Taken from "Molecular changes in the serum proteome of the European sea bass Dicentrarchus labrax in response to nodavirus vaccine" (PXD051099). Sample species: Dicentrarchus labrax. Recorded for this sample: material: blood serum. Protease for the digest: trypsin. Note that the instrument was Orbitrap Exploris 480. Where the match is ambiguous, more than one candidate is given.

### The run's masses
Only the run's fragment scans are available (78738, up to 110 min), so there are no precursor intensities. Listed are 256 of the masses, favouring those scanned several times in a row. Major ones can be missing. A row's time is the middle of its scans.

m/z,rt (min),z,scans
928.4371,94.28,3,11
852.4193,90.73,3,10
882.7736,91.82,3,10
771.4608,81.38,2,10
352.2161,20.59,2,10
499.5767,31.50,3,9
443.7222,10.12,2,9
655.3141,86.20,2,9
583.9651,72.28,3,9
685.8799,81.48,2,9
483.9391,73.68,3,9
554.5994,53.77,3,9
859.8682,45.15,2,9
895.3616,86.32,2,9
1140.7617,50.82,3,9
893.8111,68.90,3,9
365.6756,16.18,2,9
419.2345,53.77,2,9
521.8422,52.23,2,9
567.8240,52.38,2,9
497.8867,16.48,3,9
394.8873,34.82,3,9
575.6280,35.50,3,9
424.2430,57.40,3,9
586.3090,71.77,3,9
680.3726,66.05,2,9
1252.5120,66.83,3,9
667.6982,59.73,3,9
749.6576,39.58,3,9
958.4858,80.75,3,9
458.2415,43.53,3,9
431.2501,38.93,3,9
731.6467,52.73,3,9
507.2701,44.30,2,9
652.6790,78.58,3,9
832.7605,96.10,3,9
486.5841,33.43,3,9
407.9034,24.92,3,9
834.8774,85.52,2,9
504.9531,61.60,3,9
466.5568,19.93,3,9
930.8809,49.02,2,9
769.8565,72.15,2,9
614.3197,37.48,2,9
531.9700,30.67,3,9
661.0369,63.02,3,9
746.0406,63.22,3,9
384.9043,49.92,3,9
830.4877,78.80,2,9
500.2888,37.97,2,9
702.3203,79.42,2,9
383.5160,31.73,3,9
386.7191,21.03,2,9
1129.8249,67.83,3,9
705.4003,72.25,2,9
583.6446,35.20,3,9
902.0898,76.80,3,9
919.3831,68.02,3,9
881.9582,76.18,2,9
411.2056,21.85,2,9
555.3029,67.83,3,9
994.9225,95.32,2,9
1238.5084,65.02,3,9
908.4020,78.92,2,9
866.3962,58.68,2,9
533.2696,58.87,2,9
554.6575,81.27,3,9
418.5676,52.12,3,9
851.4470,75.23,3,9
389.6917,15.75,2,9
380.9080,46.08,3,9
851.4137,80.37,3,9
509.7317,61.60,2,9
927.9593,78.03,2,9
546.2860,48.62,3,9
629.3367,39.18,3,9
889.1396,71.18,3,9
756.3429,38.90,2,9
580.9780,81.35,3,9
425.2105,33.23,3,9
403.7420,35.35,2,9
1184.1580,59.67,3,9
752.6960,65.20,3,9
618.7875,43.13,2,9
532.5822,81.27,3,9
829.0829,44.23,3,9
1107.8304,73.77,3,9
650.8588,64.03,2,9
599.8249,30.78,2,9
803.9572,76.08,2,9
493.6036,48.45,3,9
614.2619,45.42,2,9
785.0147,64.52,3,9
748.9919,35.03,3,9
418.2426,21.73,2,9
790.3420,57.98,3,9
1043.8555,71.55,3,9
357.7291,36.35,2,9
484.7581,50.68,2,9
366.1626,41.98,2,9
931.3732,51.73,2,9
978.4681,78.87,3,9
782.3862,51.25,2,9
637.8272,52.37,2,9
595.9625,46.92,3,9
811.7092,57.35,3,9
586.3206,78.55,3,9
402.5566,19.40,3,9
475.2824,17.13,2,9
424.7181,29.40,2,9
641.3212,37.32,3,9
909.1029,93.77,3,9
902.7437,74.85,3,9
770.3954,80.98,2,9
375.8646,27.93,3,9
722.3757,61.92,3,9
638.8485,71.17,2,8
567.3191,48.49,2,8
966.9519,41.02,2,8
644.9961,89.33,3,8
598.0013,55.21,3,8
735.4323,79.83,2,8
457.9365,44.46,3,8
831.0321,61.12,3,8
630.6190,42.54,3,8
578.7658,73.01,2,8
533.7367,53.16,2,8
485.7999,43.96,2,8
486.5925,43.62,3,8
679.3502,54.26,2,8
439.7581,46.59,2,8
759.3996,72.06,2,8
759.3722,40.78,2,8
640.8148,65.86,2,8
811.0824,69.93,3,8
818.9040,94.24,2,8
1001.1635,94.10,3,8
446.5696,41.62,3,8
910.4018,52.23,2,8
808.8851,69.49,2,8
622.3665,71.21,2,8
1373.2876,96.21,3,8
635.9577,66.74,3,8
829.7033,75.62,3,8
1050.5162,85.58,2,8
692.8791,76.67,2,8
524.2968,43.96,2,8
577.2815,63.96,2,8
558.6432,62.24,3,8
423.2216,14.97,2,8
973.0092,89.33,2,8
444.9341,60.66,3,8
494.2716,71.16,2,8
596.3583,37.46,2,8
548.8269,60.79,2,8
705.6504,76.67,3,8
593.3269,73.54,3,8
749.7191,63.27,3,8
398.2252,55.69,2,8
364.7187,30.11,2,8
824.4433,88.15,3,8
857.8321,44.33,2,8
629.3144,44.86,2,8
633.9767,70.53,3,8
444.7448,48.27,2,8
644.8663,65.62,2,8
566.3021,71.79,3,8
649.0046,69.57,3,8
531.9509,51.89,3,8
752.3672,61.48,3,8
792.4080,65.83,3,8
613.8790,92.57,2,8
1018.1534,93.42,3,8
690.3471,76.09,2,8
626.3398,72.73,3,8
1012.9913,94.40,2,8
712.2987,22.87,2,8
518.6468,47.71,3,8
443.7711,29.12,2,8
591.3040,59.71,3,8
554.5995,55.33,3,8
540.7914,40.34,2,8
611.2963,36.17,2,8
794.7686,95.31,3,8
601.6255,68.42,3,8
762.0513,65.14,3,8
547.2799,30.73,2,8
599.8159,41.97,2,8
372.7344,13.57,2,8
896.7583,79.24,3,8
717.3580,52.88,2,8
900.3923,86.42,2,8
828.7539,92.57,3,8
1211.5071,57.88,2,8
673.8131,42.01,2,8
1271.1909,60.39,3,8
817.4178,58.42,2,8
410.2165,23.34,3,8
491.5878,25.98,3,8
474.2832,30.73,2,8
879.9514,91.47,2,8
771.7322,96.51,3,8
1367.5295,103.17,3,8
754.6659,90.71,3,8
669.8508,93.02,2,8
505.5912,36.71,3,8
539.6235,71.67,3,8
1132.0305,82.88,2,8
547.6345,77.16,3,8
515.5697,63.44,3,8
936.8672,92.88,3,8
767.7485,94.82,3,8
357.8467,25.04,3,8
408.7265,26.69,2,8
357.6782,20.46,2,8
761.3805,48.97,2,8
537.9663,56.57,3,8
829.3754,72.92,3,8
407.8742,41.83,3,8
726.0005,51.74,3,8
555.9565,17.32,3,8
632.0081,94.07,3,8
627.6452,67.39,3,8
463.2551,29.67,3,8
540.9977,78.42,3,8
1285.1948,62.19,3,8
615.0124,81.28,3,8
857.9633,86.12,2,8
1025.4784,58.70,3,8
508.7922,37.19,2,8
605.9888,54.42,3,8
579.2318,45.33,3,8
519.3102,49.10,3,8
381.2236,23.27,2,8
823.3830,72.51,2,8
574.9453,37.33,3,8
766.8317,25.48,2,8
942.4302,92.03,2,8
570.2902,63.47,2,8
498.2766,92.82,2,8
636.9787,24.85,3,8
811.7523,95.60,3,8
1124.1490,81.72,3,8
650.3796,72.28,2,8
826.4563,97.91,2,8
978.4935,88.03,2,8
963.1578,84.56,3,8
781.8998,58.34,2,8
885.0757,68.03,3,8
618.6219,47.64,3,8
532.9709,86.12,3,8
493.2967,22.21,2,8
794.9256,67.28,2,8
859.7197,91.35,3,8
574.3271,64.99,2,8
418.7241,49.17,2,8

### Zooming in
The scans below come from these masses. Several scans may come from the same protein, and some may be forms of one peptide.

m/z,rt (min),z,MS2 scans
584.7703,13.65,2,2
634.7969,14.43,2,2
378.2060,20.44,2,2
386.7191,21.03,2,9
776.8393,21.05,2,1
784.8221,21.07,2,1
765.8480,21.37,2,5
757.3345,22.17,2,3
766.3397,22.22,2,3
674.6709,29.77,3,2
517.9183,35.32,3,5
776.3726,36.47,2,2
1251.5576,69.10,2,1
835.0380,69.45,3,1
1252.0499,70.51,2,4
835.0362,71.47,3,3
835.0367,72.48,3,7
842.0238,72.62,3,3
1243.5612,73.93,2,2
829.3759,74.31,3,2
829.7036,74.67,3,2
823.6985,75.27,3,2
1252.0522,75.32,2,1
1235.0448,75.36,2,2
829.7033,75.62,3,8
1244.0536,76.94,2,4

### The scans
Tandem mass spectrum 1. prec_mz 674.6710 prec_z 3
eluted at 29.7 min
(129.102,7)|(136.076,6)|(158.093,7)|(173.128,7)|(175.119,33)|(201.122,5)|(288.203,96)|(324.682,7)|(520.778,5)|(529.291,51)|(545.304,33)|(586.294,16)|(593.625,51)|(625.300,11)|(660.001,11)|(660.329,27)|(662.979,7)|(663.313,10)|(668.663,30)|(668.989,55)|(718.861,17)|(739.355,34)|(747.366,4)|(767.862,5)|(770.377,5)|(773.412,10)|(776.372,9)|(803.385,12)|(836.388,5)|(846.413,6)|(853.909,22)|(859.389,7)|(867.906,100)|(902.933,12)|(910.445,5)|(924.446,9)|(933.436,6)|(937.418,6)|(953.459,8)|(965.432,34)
Match: VTNRDSYEQRIN[Deamidated]GAEIR
Chance of being right: 99%
Interpreted peaks:
175.119	y1
288.203	y2
545.304	y5
660.329	y6
773.412	y7
529.291	y9^2
718.861	y12^2
776.372	y13^2
201.122	b2
586.294	b5
836.388	b7
965.432	b8
625.300	b10^2
739.355	b12^2
767.862	b13^2
803.385	b14^2
867.906	b15^2
924.446	b16^2
158.093	y1-17
520.778	y9-17^2
902.933	y15-17^2
953.459	y16-17^2
859.389	b15-17^2
173.128	a2
668.663	precursor-18^3
668.989	precursor-17^3
136.076	immonium Y

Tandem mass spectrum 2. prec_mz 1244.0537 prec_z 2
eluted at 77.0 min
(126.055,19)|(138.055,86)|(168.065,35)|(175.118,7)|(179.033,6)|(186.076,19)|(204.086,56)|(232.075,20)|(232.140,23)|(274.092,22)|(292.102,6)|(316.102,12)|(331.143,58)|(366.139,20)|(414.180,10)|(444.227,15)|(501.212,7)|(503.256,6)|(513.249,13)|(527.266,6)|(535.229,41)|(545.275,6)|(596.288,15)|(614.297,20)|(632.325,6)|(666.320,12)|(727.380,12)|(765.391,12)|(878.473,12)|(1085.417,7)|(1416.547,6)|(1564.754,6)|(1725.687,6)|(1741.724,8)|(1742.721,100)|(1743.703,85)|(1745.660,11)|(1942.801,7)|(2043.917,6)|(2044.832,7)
Match: C[Carbamidomethyl]AVITSIPASATTEFQC[Carbamidomethyl]N[Deamidated]GMDGR
Chance of being right: 85%
Next best: anything else (prob. 15%)
Interpreted peaks:
175.118	y1
232.140	y2
535.229	y5
1085.417	y9
1416.547	y12
1742.721	y16
232.075	b2
331.143	b3
444.227	b4
545.275	b5
1725.687	y16-17
527.266	b5-18
614.297	b6-18
727.380	b7-18

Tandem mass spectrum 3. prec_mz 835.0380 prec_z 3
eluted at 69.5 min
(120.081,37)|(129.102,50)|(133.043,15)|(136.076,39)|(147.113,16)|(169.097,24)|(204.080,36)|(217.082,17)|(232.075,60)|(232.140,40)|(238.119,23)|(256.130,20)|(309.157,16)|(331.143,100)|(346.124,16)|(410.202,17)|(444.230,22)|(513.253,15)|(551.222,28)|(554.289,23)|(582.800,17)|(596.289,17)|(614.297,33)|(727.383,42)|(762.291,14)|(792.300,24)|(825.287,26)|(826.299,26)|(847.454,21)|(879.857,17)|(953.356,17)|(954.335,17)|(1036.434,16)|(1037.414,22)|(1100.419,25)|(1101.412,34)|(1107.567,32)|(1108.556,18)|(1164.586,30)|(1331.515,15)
Compared with scan 2, the neutral mass is about 16.00 Da heavier. Shared peaks include that scan's b2, b3, b4 and y2. Moved by the same mass: scan 2's y5 to 551.222, y9 to 1101.412.
Match: C[Carbamidomethyl]AVITSIPASATTEFQ[Deamidated]C[Carbamidomethyl]NGM[Oxidation]DGR
Chance of being right: 55%
Next best: C[Carbamidomethyl]AVITSIPASATTEFQC[Carbamidomethyl]N[Deamidated]GM[Oxidation]DGR (prob. 20%); C[Carbamidomethyl]AVITSIPASATTEFQC[Carbamidomethyl]NGM[Oxidation]DGR isolated at M+1 (prob. 10%); anything else (prob. 15%)
Interpreted peaks (top candidate):
232.140	y2
551.222	y5
825.287	y7
954.335	y8
1101.412	y9
1331.515	y11
879.857	y16^2
232.075	b2
331.143	b3
444.230	b4
1037.414	y9-64
614.297	b6-18
727.383	b7-18
133.043	a1
204.080	a2
169.097	internal-PA
238.119	internal-PAS-18
256.130	internal-PAS
120.081	immonium F

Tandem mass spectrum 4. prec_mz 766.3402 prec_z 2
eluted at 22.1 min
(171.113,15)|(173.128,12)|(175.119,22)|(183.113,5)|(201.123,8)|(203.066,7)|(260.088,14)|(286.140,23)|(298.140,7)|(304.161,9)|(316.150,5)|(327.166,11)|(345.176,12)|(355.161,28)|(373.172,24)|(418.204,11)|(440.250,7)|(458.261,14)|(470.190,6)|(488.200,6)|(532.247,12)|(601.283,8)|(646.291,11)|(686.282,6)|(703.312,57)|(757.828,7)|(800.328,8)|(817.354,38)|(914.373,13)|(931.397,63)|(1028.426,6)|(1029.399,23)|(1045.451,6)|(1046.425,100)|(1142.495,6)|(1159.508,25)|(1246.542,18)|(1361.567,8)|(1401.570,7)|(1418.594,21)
Match: IGDSLDNNGNNNQ[Deamidated]R
Chance of being right: 95%
Interpreted peaks:
175.119	y1
304.161	y2
418.204	y3
532.247	y4
646.291	y5
703.312	y6
817.354	y7
931.397	y8
1046.425	y9
1159.508	y10
1246.542	y11
1361.567	y12
1418.594	y13
171.113	b2
286.140	b3
373.172	b4
601.283	b6
686.282	y6-17
800.328	y7-17
914.373	y8-17
1029.399	y9-17
1401.570	y13-17
355.161	b4-18
345.176	a4
757.828	precursor-17^2
173.128	internal-SL-28
183.113	internal-SL-18
201.123	internal-SL
203.066	internal-DS
260.088	internal-GDS
298.140	internal-DSL-18
316.150	internal-DSL

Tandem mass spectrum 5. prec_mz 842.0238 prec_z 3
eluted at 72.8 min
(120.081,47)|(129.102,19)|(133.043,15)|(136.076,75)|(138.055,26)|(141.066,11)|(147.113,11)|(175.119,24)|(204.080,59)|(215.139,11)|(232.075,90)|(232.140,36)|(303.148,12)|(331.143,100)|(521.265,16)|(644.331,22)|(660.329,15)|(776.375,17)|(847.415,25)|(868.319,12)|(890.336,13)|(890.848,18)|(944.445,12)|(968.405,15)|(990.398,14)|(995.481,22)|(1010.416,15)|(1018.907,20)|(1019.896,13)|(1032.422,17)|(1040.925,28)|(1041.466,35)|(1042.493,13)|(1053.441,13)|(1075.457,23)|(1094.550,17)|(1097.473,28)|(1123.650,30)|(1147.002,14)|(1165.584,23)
Match: C[Carbamidomethyl]AVITSIPASATTEFQC[Carbamidomethyl]NGMDGR and a calcium ion in place of two protons (+37.947 Da), position not fixed by the fragments
Chance of being right: 40%
Next best: anything else (prob. 60%)
Interpreted peaks:
175.119	y1
232.140	y2
890.336	y16^2
990.398	y18^2
1040.925	y19^2
1097.473	y20^2
1147.002	y21^2
232.075	b2
331.143	b3
1032.422	y19-17^2
133.043	a1
204.080	a2
303.148	a3
215.139	internal-IT
120.081	immonium F

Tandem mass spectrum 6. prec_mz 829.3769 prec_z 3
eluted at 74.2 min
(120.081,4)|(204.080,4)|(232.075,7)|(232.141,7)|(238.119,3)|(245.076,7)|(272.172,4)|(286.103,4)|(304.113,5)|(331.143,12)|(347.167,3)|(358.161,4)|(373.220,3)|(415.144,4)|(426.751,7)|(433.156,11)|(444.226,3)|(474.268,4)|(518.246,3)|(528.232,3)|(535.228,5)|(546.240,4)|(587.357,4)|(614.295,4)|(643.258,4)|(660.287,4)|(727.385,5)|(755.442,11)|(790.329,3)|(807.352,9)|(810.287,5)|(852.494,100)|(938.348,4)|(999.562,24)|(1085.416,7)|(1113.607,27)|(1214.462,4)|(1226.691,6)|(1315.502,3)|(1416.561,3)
Against scan 2, this peptide measures about 0.98 Da lighter. The peaks in common include that scan's b2, b3, b4, y2 and y5.
Match: C[Carbamidomethyl]AVITSIPASATTEFQC[Carbamidomethyl]NGMDGR
Chance of being right: 90%
Interpreted peaks:
232.141	y2
347.167	y3
535.228	y5
232.075	b2
331.143	b3
444.226	b4
614.295	b6-18
727.385	b7-18
204.080	a2
120.081	immonium F
Looks chimeric with: STDELNFPPALTTPR, charge 2, m/z 829.92; its peaks: y2 272.172, b3 304.113, y3 373.220, b4 433.156, y4 474.268, b5 546.240, b6 660.287, y7 755.442, b7 807.352, y8 852.494, y9 999.562, y10 1113.607, y11 1226.691

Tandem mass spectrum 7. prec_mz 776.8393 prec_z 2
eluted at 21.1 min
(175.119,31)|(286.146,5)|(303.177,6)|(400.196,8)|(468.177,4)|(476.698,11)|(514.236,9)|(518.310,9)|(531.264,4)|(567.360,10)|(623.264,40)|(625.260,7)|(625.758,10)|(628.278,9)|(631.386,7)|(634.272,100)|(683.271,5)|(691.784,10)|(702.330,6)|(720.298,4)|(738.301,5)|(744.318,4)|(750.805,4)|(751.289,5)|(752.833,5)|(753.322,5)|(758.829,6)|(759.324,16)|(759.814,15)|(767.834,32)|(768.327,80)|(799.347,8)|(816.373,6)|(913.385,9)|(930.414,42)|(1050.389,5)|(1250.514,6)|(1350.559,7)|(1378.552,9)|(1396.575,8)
Match: IGDSLDNNGNNNQR with a sodium ion in place of a proton (+21.982 Da) (unlocalised)
Chance of being right: 90%
Interpreted peaks:
175.119	y1
303.177	y2
531.264	y4
702.330	y6
816.373	y7
930.414	y8
691.784	y12^2
720.298	y13^2
623.264	b6
1378.552	b13
400.196	y3-17
514.236	y4-17
628.278	y5-17
799.347	y7-17
913.385	y8-17
683.271	y12-17^2
1350.559	a13
767.834	precursor-18^2
768.327	precursor-17^2

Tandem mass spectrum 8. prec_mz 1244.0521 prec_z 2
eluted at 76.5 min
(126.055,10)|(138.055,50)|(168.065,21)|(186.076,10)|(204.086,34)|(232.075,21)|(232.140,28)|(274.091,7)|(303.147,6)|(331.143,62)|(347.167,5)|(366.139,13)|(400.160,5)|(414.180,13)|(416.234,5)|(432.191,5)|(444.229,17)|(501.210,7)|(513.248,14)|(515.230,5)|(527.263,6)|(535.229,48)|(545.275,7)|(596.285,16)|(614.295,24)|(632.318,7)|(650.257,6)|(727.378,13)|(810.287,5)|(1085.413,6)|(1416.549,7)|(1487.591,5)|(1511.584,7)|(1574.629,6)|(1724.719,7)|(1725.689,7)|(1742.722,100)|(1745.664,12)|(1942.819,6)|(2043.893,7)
The same precursor as scan 2. Shared peaks include that scan's b3, b4, b5, y2, y5, y9, y12 and y16.
Match: C[Carbamidomethyl]AVITSIPASATTEFQC[Carbamidomethyl]N[Deamidated]GMDGR
Chance of being right: 99%
Interpreted peaks:
232.140	y2
347.167	y3
535.229	y5
650.257	y6
810.287	y7
1085.413	y9
1416.549	y12
1487.591	y13
1574.629	y14
1742.722	y16
1942.819	y18
2043.893	y19
232.075	b2
331.143	b3
444.229	b4
545.275	b5
1725.689	y16-17
527.263	b5-18
614.295	b6-18
727.378	b7-18
303.147	a3
416.234	a4

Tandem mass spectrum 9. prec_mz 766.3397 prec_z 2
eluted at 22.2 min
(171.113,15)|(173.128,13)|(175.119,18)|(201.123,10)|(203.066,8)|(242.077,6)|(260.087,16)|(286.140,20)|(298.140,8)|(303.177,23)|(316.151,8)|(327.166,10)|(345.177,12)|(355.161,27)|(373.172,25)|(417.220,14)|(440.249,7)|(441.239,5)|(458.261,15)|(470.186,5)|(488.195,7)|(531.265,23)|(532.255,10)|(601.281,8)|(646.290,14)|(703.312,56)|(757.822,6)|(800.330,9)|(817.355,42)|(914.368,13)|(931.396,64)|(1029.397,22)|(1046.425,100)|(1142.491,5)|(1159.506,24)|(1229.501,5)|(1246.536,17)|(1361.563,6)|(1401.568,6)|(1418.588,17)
The same precursor as scan 4 and at about the same time. A modification may sit on another residue here, which would move the fragments between the two sites. The peaks in common include that scan's y6, y7, y8, y9, y10, y11, y12 and y13.
Match: IGDSLDNNGN[Deamidated]NNQR
Chance of being right: 60%
Next best: IGDSLDNNGNN[Deamidated]NQR (prob. 30%); IGDSLDNNGNNN[Deamidated]QR (prob. 10%)
Too few site-determining ions to place the modification firmly.
Interpreted peaks (top candidate):
175.119	y1
303.177	y2
417.220	y3
531.265	y4
646.290	y5
703.312	y6
817.355	y7
931.396	y8
1046.425	y9
1159.506	y10
1246.536	y11
1361.563	y12
1418.588	y13
171.113	b2
286.140	b3
373.172	b4
601.281	b6
1229.501	b12
800.330	y7-17
914.368	y8-17
1029.397	y9-17
1142.491	y10-17
1401.568	y13-17
355.161	b4-18
345.177	a4
757.822	precursor-17^2
173.128	internal-SL-28
201.123	internal-SL
203.066	internal-DS
242.077	internal-GDS-18
260.087	internal-GDS
298.140	internal-DSL-18
316.151	internal-DSL

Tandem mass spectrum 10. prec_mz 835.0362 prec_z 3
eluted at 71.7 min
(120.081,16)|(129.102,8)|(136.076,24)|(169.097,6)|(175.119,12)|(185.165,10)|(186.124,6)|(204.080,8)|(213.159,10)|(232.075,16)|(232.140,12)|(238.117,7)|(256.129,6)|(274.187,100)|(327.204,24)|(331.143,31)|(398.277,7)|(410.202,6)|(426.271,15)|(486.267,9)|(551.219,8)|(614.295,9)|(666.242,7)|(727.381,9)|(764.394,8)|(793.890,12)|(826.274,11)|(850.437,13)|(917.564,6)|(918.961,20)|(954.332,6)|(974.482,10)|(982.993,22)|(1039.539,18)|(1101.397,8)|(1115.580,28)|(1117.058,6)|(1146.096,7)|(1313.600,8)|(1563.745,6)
Relative to scan 2, this peptide measures about 15.99 Da heavier. Shared peaks include that scan's b2, b3, y1 and y2. Shifted by that mass: that scan's y5 to 551.219, y9 to 1101.397.
Match: C[Carbamidomethyl]AVITSIPASATTEFQC[Carbamidomethyl]N[Deamidated]GM[Oxidation]DGR
Chance of being right: 90%
Interpreted peaks:
175.119	y1
232.140	y2
551.219	y5
666.242	y6
826.274	y7
954.332	y8
1101.397	y9
232.075	b2
331.143	b3
614.295	b6-18
727.381	b7-18
204.080	a2
238.117	internal-PAS-18
256.129	internal-PAS
120.081	immonium F

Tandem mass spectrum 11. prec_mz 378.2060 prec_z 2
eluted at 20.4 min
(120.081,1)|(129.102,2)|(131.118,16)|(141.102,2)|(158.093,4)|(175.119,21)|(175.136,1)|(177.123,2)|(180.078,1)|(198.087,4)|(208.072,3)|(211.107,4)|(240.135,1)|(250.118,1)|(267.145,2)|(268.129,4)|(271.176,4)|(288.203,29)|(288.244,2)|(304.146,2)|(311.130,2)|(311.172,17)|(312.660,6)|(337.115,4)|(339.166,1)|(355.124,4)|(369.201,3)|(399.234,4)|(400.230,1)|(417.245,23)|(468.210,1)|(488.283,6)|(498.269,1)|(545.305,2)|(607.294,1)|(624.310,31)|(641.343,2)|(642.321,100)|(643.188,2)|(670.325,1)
Relative to scan 1, the neutral mass is about 1266.59 Da lighter. The peaks in common include that scan's y1, y2 and y5.
Match: IN[Ammonia-loss]GAEIR
Chance of being right: 60%
Next best: LN[Ammonia-loss]GAEIR (prob. 15%); anything else (prob. 25%)
The I/L forms fit the peaks equally well.
Interpreted peaks (top candidate):
175.119	y1
288.203	y2
417.245	y3
488.283	y4
545.305	y5
642.321	y6
211.107	b2
268.129	b3
339.166	b4
468.210	b5
158.093	y1-17
271.176	y2-17
399.234	y3-18
624.310	y6-18
312.660	y6-18^2
250.118	b3-18
240.135	a3
311.172	a4
369.201	precursor-18^2
355.124	internal-N[Ammonia-loss]GAE

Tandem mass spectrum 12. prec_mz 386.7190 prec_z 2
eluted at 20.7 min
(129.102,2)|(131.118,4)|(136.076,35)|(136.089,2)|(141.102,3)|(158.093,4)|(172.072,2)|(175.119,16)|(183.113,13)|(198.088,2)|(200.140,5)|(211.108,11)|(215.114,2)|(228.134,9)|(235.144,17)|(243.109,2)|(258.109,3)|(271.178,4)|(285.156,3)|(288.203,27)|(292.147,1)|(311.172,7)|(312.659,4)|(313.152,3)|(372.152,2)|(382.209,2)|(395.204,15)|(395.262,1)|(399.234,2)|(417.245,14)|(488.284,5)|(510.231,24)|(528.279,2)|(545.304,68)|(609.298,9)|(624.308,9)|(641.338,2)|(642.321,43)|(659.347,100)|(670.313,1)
Relative to scan 1, this peptide measures about 1249.57 Da lighter. Recurring here: that scan's y1, y2 and y5.
Match: INGAEIR
Chance of being right: 80%
Next best: LNGAEIR (prob. 20%)
The I/L forms fit the peaks equally well.
Interpreted peaks (top candidate):
175.119	y1
288.203	y2
417.245	y3
488.284	y4
545.304	y5
659.347	y6
228.134	b2
285.156	b3
158.093	y1-17
271.178	y2-17
399.234	y3-18
528.279	y5-17
641.338	y6-18
642.321	y6-17
211.108	b2-17
200.140	a2
172.072	internal-NG
243.109	internal-NGA
258.109	internal-GAE
372.152	internal-NGAE

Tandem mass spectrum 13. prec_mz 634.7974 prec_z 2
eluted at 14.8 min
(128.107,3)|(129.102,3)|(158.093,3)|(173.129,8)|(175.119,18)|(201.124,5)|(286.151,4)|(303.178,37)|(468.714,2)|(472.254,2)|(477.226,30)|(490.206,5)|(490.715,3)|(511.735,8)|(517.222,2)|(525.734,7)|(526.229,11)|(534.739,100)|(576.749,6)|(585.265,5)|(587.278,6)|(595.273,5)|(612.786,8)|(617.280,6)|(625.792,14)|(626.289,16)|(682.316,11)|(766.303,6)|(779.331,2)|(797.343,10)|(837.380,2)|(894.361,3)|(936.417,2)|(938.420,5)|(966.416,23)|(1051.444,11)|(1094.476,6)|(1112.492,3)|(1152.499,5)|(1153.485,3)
Match: VTN[Deamidated]RDSYEQR
Chance of being right: 99%
Interpreted peaks:
175.119	y1
303.178	y2
682.316	y5
797.343	y6
477.226	y7^2
534.739	y8^2
585.265	y9^2
201.124	b2
472.254	b4
587.278	b5
837.380	b7
966.416	b8
1094.476	b9
158.093	y1-17
286.151	y2-17
779.331	y6-18
936.417	y7-17
468.714	y7-17^2
1051.444	y8-17
525.734	y8-18^2
526.229	y8-17^2
1152.499	y9-17
576.749	y9-17^2
173.129	a2
938.420	a8
625.792	precursor-18^2
626.289	precursor-17^2

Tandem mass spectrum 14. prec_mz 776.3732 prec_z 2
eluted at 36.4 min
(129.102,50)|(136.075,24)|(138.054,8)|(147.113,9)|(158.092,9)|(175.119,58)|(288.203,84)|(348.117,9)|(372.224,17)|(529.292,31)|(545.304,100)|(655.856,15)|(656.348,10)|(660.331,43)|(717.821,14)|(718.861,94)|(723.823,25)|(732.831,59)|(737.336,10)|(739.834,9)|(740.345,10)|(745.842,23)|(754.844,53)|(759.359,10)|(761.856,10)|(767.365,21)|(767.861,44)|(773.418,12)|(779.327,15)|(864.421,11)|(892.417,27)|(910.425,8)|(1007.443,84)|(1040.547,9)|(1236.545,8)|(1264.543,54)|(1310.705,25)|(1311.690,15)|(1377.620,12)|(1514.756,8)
Compared with scan 1, the neutral mass is about 470.26 Da lighter. The peaks in common include that scan's y1, y2, y5, y6, y7, y9^2 and y12^2.
Match: DSYEQRIN[Deamidated]GAEIR
Chance of being right: 99%
Interpreted peaks:
175.119	y1
288.203	y2
545.304	y5
660.331	y6
773.418	y7
529.292	y9^2
718.861	y12^2
779.327	b6
892.417	b7
1007.443	b8
1264.543	b11
1377.620	b12
158.092	y1-17
1040.547	y9-17
348.117	b3-18
864.421	a7
1236.545	a11
767.365	precursor-18^2
767.861	precursor-17^2
136.075	immonium Y

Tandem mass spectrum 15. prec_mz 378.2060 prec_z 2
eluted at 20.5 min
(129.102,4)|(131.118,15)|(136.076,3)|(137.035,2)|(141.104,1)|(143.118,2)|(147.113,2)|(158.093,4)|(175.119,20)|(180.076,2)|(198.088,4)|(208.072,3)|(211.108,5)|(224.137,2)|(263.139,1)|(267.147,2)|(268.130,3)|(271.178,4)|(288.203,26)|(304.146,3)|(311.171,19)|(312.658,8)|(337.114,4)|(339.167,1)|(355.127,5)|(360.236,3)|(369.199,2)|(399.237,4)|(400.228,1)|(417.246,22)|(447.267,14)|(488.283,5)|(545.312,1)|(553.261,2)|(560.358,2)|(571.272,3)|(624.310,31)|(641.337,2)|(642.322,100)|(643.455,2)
Compared with scan 14, the neutral mass is about 796.33 Da lighter. Recurring here: that scan's y1 and y2. Shifted by that mass: scan 14's b8 to 211.108 (b2 here).
Match: IN[Ammonia-loss]GAEIR
Chance of being right: 55%
Next best: LN[Ammonia-loss]GAEIR (prob. 15%); anything else (prob. 30%)
The I/L forms fit the peaks equally well.
Interpreted peaks (top candidate):
175.119	y1
288.203	y2
417.246	y3
488.283	y4
642.322	y6
211.108	b2
268.130	b3
339.167	b4
158.093	y1-17
271.178	y2-17
399.237	y3-18
624.310	y6-18
312.658	y6-18^2
311.171	a4
369.199	precursor-18^2
355.127	internal-N[Ammonia-loss]GAE

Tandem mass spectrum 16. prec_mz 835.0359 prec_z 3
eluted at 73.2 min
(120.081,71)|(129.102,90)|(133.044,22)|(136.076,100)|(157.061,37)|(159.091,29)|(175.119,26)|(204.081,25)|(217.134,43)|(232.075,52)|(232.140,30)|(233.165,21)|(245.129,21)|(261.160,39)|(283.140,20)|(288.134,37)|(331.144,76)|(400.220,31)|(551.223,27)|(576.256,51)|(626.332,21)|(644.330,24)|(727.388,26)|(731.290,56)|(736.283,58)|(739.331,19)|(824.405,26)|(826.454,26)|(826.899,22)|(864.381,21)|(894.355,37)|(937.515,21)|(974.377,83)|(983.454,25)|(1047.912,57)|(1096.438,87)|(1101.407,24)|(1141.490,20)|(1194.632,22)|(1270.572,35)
The same precursor as scan 10, but 2 min later. The peaks in common include that scan's b2, b3, y1, y2, y5 and y9.
Match: C[Carbamidomethyl]AVITSIPASATTEFQC[Carbamidomethyl]N[Deamidated]GM[Oxidation]DGR
Chance of being right: 70%
Next best: C[Carbamidomethyl]AVITSIPASATTEFQ[Deamidated]C[Carbamidomethyl]NGM[Oxidation]DGR (prob. 10%); anything else (prob. 20%)
Too few site-determining ions to place the modification firmly.
Interpreted peaks (top candidate):
175.119	y1
232.140	y2
551.223	y5
1101.407	y9
232.075	b2
331.144	b3
727.388	b7-18
133.044	a1
204.081	a2
120.081	immonium F

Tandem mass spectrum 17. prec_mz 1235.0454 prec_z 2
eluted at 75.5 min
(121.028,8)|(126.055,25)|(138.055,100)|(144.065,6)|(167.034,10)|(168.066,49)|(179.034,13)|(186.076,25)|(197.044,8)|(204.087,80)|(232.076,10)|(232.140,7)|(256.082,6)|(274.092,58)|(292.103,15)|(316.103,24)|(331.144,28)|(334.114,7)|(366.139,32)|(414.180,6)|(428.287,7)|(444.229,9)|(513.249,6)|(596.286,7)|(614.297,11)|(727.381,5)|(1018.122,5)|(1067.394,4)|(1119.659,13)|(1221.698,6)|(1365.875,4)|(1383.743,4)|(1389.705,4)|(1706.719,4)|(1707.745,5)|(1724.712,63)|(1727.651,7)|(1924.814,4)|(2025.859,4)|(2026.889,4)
Match: C[Carbamidomethyl]AVITSIPASATTEFQC[Carbamidomethyl]N[Ammonia-loss]GMDGR
Chance of being right: 20%
Next best: C[Carbamidomethyl]AVITSIPASATTEFQ[Ammonia-loss]C[Carbamidomethyl]NGMDGR (prob. 15%); anything else (prob. 65%)
Too few site-determining ions to place the modification firmly.
Interpreted peaks (top candidate):
232.140	y2
1067.394	y9
1724.712	y16
1924.814	y18
2025.859	y19
232.076	b2
331.144	b3
444.229	b4
1706.719	y16-18
614.297	b6-18
727.381	b7-18

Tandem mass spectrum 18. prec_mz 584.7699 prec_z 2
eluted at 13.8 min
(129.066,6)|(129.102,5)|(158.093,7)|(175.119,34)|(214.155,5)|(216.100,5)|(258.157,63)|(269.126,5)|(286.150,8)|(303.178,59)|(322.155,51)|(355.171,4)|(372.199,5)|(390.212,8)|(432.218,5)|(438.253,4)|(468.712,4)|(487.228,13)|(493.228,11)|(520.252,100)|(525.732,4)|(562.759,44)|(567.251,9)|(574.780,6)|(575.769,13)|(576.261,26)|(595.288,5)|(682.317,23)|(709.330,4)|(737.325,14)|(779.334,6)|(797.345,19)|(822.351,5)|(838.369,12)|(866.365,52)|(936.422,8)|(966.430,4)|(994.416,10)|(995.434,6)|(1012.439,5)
Relative to scan 13, the neutral mass is about 100.06 Da lighter. Recurring here: scan 13's y1, y2, y5 and y6. Shifted by that mass: that scan's b4 to 372.199 (b3 here), b5 to 487.228 (b4 here), b7 to 737.325 (b6 here), b8 to 866.365 (b7 here), b9 to 994.416 (b8 here).
Match: TNRDSYEQR
Chance of being right: 99%
Interpreted peaks:
175.119	y1
303.178	y2
432.218	y3
595.288	y4
682.317	y5
797.345	y6
216.100	b2
372.199	b3
487.228	b4
737.325	b6
866.365	b7
994.416	b8
158.093	y1-17
286.150	y2-17
779.334	y6-18
936.422	y7-17
468.712	y7-17^2
525.732	y8-17^2
355.171	b3-17
709.330	a6
838.369	a7
966.430	a8
575.769	precursor-18^2
576.261	precursor-17^2

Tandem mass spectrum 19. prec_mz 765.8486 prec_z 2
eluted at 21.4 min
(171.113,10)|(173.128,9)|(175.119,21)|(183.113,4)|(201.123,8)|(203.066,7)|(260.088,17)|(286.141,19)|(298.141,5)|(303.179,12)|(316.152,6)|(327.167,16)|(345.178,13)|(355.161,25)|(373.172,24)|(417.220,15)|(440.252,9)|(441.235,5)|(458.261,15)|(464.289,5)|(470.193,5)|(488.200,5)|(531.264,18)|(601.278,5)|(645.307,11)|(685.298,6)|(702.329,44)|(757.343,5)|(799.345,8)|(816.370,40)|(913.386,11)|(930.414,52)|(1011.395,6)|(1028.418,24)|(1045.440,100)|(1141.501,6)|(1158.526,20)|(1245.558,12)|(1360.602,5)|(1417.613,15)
Against scan 4, the neutral mass is about 0.98 Da lighter. The peaks in common include that scan's b2, b3, b4, b6 and y1. Moved by the same mass: scan 4's y2 to 303.179, y3 to 417.220, y4 to 531.264, y5 to 645.307, y6 to 702.329.
Match: IGDSLDNNGNNNQR
Chance of being right: 99%
Interpreted peaks:
175.119	y1
303.179	y2
417.220	y3
531.264	y4
645.307	y5
702.329	y6
816.370	y7
930.414	y8
1045.440	y9
1158.526	y10
1245.558	y11
1417.613	y13
171.113	b2
286.141	b3
373.172	b4
601.278	b6
685.298	y6-17
799.345	y7-17
913.386	y8-17
1028.418	y9-17
1141.501	y10-17
355.161	b4-18
345.178	a4
173.128	internal-SL-28
183.113	internal-SL-18
201.123	internal-SL
203.066	internal-DS
260.088	internal-GDS
298.141	internal-DSL-18
316.152	internal-DSL

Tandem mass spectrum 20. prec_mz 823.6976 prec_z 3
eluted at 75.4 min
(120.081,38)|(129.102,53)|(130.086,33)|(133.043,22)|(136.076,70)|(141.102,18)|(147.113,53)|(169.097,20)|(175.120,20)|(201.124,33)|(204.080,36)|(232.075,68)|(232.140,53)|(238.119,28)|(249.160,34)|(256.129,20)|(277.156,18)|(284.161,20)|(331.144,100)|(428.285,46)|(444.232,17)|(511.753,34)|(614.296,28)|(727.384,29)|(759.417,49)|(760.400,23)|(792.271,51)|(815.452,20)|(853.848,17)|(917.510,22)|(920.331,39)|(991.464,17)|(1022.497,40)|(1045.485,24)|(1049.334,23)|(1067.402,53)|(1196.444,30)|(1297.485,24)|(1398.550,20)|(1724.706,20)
Against scan 6, this peptide measures about 17.04 Da lighter. Recurring here: scan 6's b2, b3, b4 and y2.
Match: C[Carbamidomethyl]AVITSIPASATTEFQC[Carbamidomethyl]N[Ammonia-loss]GMDGR
Chance of being right: 70%
Next best: anything else (prob. 30%)
Interpreted peaks:
175.120	y1
232.140	y2
792.271	y7
920.331	y8
1067.402	y9
1196.444	y10
1297.485	y11
1398.550	y12
1724.706	y16
232.075	b2
331.144	b3
444.232	b4
853.848	y16-18^2
614.296	b6-18
727.384	b7-18
133.043	a1
204.080	a2
141.102	internal-PA-28
169.097	internal-PA
201.124	internal-SI
238.119	internal-PAS-18
256.129	internal-PAS
120.081	immonium F

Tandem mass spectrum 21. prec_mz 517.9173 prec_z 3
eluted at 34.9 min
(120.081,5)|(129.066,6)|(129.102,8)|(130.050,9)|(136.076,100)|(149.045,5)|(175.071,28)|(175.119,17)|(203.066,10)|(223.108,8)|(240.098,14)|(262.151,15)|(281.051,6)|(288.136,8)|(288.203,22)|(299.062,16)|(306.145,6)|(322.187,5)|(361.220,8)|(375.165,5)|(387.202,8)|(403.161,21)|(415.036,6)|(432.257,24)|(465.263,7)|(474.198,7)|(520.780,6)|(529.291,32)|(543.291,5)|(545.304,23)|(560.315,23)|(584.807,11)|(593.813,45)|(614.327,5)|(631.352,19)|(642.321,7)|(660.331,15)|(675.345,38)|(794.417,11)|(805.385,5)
Same neutral mass as scan 14, in a different charge state. The peaks in common include scan 14's y1, y2, y5, y6 and y9^2.
Match: DSYEQRIN[Deamidated]GAEIR
Chance of being right: 99%
Interpreted peaks:
175.119	y1
288.203	y2
545.304	y5
660.331	y6
465.263	y8^2
529.291	y9^2
593.813	y10^2
675.345	y11^2
203.066	b2
642.321	y6-18
520.780	y9-17^2
584.807	y10-18^2
175.071	a2
129.066	internal-GA
136.076	immonium Y

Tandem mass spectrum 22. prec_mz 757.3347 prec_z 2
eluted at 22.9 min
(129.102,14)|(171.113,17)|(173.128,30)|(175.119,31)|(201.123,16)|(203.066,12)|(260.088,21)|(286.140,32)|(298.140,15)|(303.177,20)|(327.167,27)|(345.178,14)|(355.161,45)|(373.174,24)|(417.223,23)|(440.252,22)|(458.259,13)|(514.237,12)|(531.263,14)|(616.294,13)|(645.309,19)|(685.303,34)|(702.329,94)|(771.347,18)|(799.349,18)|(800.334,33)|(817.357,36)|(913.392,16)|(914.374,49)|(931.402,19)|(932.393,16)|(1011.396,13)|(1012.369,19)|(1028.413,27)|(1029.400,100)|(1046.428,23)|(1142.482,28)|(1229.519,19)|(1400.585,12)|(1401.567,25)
Match: no confident match

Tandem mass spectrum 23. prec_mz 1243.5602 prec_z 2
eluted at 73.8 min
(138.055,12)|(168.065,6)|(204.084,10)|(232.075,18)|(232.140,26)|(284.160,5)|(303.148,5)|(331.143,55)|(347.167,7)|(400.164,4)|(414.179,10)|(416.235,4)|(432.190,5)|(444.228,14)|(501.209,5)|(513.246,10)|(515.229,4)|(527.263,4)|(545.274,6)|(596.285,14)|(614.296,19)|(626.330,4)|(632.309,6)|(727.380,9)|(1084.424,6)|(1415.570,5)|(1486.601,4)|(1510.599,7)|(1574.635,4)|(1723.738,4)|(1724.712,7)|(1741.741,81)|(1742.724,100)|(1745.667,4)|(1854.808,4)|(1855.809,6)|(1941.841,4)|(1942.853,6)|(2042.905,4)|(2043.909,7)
Same neutral mass as scan 6, in a different charge state and at about the same time. The peaks in common include scan 6's b2, b3, b4, y2 and y3.
Match: C[Carbamidomethyl]AVITSIPASATTEFQC[Carbamidomethyl]NGMDGR
Chance of being right: 99%
Interpreted peaks:
232.140	y2
347.167	y3
1084.424	y9
1415.570	y12
1486.601	y13
1854.808	y17
1941.841	y18
2042.905	y19
232.075	b2
331.143	b3
444.228	b4
545.274	b5
632.309	b6
1724.712	y16-17
527.263	b5-18
614.296	b6-18
727.380	b7-18
303.148	a3
416.235	a4
1855.809	y17 13C
1942.853	y18 13C
2043.909	y19 13C

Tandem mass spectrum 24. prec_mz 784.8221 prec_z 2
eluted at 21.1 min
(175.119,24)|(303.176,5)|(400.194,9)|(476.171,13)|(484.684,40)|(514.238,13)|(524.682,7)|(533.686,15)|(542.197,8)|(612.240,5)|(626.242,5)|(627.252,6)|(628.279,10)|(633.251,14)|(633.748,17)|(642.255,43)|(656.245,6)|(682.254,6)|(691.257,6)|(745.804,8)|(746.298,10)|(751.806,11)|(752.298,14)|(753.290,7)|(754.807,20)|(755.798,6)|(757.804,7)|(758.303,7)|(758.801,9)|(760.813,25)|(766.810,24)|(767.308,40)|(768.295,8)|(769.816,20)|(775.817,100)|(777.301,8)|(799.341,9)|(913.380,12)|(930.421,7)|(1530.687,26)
Match: no confident match

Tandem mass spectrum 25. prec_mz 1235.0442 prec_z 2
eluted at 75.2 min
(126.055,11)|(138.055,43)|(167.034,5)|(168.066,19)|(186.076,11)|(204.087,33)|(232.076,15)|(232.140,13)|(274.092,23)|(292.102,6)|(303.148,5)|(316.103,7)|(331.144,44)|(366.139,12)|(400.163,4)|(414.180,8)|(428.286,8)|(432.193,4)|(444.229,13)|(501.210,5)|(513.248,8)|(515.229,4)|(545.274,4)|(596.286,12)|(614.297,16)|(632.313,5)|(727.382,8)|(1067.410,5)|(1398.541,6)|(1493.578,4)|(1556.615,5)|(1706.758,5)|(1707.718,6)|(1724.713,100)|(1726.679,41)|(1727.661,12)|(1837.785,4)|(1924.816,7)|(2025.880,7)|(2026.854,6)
Match: C[Carbamidomethyl]AVITSIPASATTEFQC[Carbamidomethyl]N[Ammonia-loss]GMDGR
Chance of being right: 20%
Next best: C[Carbamidomethyl]AVITSIPASATTEFQ[Ammonia-loss]C[Carbamidomethyl]NGMDGR (prob. 15%); anything else (prob. 65%)
Too few site-determining ions to place the modification firmly.
Interpreted peaks (top candidate):
232.140	y2
1067.410	y9
1398.541	y12
1556.615	y14
1724.713	y16
1837.785	y17
1924.816	y18
2025.880	y19
232.076	b2
331.144	b3
444.229	b4
545.274	b5
632.313	b6
614.297	b6-18
727.382	b7-18
303.148	a3

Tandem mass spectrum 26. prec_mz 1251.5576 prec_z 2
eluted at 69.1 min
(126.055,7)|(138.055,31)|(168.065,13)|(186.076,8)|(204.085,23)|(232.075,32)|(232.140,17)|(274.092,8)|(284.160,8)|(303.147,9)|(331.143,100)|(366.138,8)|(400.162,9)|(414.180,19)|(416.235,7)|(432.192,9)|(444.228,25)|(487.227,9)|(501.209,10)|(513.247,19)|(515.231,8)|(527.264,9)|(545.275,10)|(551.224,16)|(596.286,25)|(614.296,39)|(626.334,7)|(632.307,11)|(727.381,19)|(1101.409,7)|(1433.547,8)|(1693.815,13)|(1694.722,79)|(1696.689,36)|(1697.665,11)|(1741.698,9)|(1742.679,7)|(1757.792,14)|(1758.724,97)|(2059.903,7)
Compared with scan 10, the neutral mass is about 0.99 Da lighter. Shared peaks include that scan's b2, b3, y2 and y5.
Match: C[Carbamidomethyl]AVITSIPASATTEFQC[Carbamidomethyl]NGM[Oxidation]DGR
Chance of being right: 90%
Interpreted peaks:
232.140	y2
551.224	y5
232.075	b2
331.143	b3
444.228	b4
545.275	b5
632.307	b6
487.227	y5-64
527.264	b5-18
614.296	b6-18
727.381	b7-18
303.147	a3
416.235	a4

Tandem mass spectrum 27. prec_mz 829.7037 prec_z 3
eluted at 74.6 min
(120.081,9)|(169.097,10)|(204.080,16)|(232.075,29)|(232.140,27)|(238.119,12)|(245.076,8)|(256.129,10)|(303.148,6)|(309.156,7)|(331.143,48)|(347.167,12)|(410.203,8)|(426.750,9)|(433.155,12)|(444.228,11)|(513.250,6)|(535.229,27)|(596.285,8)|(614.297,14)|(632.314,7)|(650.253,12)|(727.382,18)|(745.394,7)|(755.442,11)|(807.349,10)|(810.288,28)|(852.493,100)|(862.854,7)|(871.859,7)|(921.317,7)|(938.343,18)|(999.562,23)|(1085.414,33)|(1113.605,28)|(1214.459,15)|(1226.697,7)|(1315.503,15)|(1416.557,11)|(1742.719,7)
Same neutral mass as scan 8, in a different charge state, but 2 min earlier. Recurring here: that scan's y2, y3, y5, y6, y7, y9, y12 and y16.
Match: C[Carbamidomethyl]AVITSIPASATTEFQC[Carbamidomethyl]N[Deamidated]GMDGR
Chance of being right: 99%
Interpreted peaks:
232.140	y2
347.167	y3
535.229	y5
650.253	y6
810.288	y7
938.343	y8
1085.414	y9
1214.459	y10
1315.503	y11
1416.557	y12
1742.719	y16
871.859	y16^2
232.075	b2
331.143	b3
444.228	b4
632.314	b6
745.394	b7
921.317	y8-17
862.854	y16-18^2
614.297	b6-18
727.382	b7-18
204.080	a2
303.148	a3
169.097	internal-PA
238.119	internal-PAS-18
256.129	internal-PAS
120.081	immonium F

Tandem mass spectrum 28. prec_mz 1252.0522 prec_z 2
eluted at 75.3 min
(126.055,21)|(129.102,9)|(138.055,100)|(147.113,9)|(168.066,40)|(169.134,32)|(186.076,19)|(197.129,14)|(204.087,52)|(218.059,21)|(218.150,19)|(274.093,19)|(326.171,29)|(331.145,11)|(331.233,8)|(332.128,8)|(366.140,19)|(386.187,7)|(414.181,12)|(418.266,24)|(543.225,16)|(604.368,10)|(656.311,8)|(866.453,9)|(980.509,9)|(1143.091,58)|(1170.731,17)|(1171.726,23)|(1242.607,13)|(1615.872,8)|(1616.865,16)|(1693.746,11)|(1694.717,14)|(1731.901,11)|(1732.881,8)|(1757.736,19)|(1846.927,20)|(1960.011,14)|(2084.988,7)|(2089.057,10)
Match: C[Carbamidomethyl]AVITSIPASATTEFQC[Carbamidomethyl]NGM[Oxidation]DGR isolated at M+1
Chance of being right: 35%
Next best: EAQSSEHENGYGPSRWSHC[Carbamidomethyl]RK isolated at M+1 (prob. 20%); C[Carbamidomethyl]AVITSIPASATTEFQC[Carbamidomethyl]N[Deamidated]GM[Oxidation]DGR (prob. 5%); anything else (prob. 40%)
Interpreted peaks (top candidate):
1757.736	y16
331.145	b3

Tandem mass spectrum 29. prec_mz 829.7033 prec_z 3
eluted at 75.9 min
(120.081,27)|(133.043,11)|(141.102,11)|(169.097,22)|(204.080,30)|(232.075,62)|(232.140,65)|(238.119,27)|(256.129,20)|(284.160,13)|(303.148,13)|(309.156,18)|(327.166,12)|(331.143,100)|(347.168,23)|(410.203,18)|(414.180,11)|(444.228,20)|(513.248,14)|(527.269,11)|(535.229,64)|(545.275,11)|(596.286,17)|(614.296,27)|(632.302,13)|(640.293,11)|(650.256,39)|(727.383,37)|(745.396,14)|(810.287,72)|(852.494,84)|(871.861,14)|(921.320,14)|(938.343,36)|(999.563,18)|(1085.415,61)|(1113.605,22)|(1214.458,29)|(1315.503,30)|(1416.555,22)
Same precursor as scan 27. Recurring here: scan 27's y6, y7, y8, y9, y10, y11, y12 and y16^2.
Match: C[Carbamidomethyl]AVITSIPASATTEFQC[Carbamidomethyl]N[Deamidated]GMDGR
Chance of being right: 99%
Interpreted peaks:
232.140	y2
347.168	y3
535.229	y5
650.256	y6
810.287	y7
938.343	y8
1085.415	y9
1214.458	y10
1315.503	y11
1416.555	y12
871.861	y16^2
232.075	b2
331.143	b3
444.228	b4
545.275	b5
632.302	b6
745.396	b7
921.320	y8-17
527.269	b5-18
614.296	b6-18
727.383	b7-18
133.043	a1
204.080	a2
303.148	a3
141.102	internal-PA-28
169.097	internal-PA
238.119	internal-PAS-18
256.129	internal-PAS
327.166	internal-PASA
120.081	immonium F

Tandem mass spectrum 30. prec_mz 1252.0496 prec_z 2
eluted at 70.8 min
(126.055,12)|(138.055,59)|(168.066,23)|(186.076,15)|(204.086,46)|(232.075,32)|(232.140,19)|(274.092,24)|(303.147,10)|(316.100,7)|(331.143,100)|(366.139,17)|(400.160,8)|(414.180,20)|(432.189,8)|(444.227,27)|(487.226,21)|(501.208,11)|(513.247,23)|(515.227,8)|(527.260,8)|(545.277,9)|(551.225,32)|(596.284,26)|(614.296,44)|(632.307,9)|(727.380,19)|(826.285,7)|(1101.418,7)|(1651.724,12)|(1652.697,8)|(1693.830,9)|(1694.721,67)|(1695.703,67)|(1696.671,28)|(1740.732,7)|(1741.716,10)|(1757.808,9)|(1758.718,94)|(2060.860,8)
The same neutral mass as scan 10, at another charge. The peaks in common include that scan's b2, b3, y2, y5, y7 and y9.
Match: C[Carbamidomethyl]AVITSIPASATTEFQC[Carbamidomethyl]N[Deamidated]GM[Oxidation]DGR
Chance of being right: 90%
Interpreted peaks:
232.140	y2
551.225	y5
826.285	y7
1101.418	y9
1758.718	y16
232.075	b2
331.143	b3
444.227	b4
545.277	b5
632.307	b6
487.226	y5-64
527.260	b5-18
614.296	b6-18
727.380	b7-18
303.147	a3

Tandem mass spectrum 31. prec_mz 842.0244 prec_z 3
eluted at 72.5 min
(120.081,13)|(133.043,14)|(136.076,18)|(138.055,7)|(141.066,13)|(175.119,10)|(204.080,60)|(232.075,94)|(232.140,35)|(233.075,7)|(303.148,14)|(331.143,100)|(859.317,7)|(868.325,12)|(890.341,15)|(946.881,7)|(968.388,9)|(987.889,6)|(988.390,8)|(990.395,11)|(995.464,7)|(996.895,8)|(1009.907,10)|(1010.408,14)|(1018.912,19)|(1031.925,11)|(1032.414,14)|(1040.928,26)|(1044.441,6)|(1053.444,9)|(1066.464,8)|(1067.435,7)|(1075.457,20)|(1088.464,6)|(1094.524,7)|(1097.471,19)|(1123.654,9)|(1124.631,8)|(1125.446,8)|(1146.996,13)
Match: C[Carbamidomethyl]AVITSIPASATTEFQC[Carbamidomethyl]NGMDGR and a calcium ion in place of two protons (+37.947 Da), position not fixed by the fragments
Chance of being right: 40%
Next best: anything else (prob. 60%)
Interpreted peaks:
175.119	y1
232.140	y2
890.341	y16^2
946.881	y17^2
990.395	y18^2
1040.928	y19^2
1097.471	y20^2
1146.996	y21^2
232.075	b2
331.143	b3
1031.925	y19-18^2
1032.414	y19-17^2
1088.464	y20-18^2
133.043	a1
204.080	a2
303.148	a3
120.081	immonium F

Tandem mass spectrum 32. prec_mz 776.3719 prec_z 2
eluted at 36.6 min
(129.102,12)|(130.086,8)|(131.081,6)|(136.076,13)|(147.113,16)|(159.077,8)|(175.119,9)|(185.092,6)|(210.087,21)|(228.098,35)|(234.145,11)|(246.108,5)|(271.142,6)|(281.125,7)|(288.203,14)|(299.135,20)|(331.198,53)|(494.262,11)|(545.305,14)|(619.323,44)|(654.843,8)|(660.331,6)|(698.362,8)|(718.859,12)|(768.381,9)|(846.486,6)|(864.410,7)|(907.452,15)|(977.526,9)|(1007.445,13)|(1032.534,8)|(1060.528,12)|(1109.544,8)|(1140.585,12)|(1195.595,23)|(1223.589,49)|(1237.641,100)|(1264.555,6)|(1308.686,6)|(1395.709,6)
Same neutral mass as scan 21, at another charge, but 2 min later. Shared peaks include scan 21's y1, y2, y5 and y6.
Match: DSYEQRIN[Deamidated]GAEIR
Chance of being right: 75%
Next best: anything else (prob. 25%)
Interpreted peaks:
175.119	y1
288.203	y2
545.305	y5
660.331	y6
718.859	y12^2
1007.445	b8
1264.555	b11
136.076	immonium Y

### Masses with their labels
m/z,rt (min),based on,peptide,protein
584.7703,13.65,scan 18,TNRDSYEQR,Fucose binding lectin (B5AXH0)
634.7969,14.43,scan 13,VTN[Deamidated]RDSYEQR,Fucose binding lectin (B5AXH0)
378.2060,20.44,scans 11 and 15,IN[Ammonia-loss]GAEIR (uncertain),"Fucose binding lectin (B5AXH0), if the peptide is right"
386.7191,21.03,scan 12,INGAEIR (I or L uncertain),Fucose binding lectin (B5AXH0)
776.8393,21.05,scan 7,"IGDSLDNNGNNNQR and a sodium ion in place of a proton (+21.982 Da), position not fixed by the fragments",Fucose binding lectin (B5AXH0)
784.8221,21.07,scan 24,unlabelled,-
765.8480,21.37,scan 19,IGDSLDNNGNNNQR,Fucose binding lectin (B5AXH0)
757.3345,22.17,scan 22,unlabelled,-
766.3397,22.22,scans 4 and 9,IGDSLDNNGNNNQ[Deamidated]R,Fucose binding lectin (B5AXH0)
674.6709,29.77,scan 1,VTNRDSYEQRIN[Deamidated]GAEIR,Fucose binding lectin (B5AXH0)
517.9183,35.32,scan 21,DSYEQRIN[Deamidated]GAEIR,Fucose binding lectin (B5AXH0)
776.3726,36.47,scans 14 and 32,DSYEQRIN[Deamidated]GAEIR,Fucose binding lectin (B5AXH0)
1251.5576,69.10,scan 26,C[Carbamidomethyl]AVITSIPASATTEFQC[Carbamidomethyl]NGM[Oxidation]DGR,Fucose binding lectin (B5AXH0)
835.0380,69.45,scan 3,C[Carbamidomethyl]AVITSIPASATTEFQ[Deamidated]C[Carbamidomethyl]NGM[Oxidation]DGR (modification uncertain),Fucose binding lectin (B5AXH0)
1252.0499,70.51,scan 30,C[Carbamidomethyl]AVITSIPASATTEFQC[Carbamidomethyl]N[Deamidated]GM[Oxidation]DGR,Fucose binding lectin (B5AXH0)
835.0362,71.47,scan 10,C[Carbamidomethyl]AVITSIPASATTEFQC[Carbamidomethyl]N[Deamidated]GM[Oxidation]DGR,Fucose binding lectin (B5AXH0)
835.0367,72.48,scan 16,C[Carbamidomethyl]AVITSIPASATTEFQC[Carbamidomethyl]N[Deamidated]GM[Oxidation]DGR (site uncertain),Fucose binding lectin (B5AXH0)
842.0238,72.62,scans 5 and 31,"C[Carbamidomethyl]AVITSIPASATTEFQC[Carbamidomethyl]NGMDGR, carrying a calcium ion in place of two protons (+37.947 Da) at an undetermined site (only a guess)","Fucose binding lectin (B5AXH0), if the peptide is right"
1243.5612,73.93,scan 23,C[Carbamidomethyl]AVITSIPASATTEFQC[Carbamidomethyl]NGMDGR,Fucose binding lectin (B5AXH0)
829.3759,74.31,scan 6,C[Carbamidomethyl]AVITSIPASATTEFQC[Carbamidomethyl]NGMDGR,Fucose binding lectin (B5AXH0)
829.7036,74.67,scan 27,C[Carbamidomethyl]AVITSIPASATTEFQC[Carbamidomethyl]N[Deamidated]GMDGR,Fucose binding lectin (B5AXH0)
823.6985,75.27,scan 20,C[Carbamidomethyl]AVITSIPASATTEFQC[Carbamidomethyl]N[Ammonia-loss]GMDGR (uncertain),"Fucose binding lectin (B5AXH0), if the peptide is right"
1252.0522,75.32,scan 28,C[Carbamidomethyl]AVITSIPASATTEFQC[Carbamidomethyl]NGM[Oxidation]DGR isolated at M+1 (only a guess),"Fucose binding lectin (B5AXH0), if the peptide is right"
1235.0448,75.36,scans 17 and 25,C[Carbamidomethyl]AVITSIPASATTEFQC[Carbamidomethyl]N[Ammonia-loss]GMDGR (only a guess),"Fucose binding lectin (B5AXH0), if the peptide is right"
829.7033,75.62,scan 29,C[Carbamidomethyl]AVITSIPASATTEFQC[Carbamidomethyl]N[Deamidated]GMDGR,Fucose binding lectin (B5AXH0)
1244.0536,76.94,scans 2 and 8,C[Carbamidomethyl]AVITSIPASATTEFQC[Carbamidomethyl]N[Deamidated]GMDGR,Fucose binding lectin (B5AXH0)

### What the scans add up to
- Scans 1, 2, 3, 4, 6, 7, 8, 9, 10, 12, 13, 14, 16, 18, 19, 21, 23, 26, 27, 29 and 30: 7 peptides of Fucose binding lectin (B5AXH0). These scans cover residues 232-285 of its 311 residues. Scans 5, 11, 15, 17, 20, 25, 28, 31 and 32 may belong here too.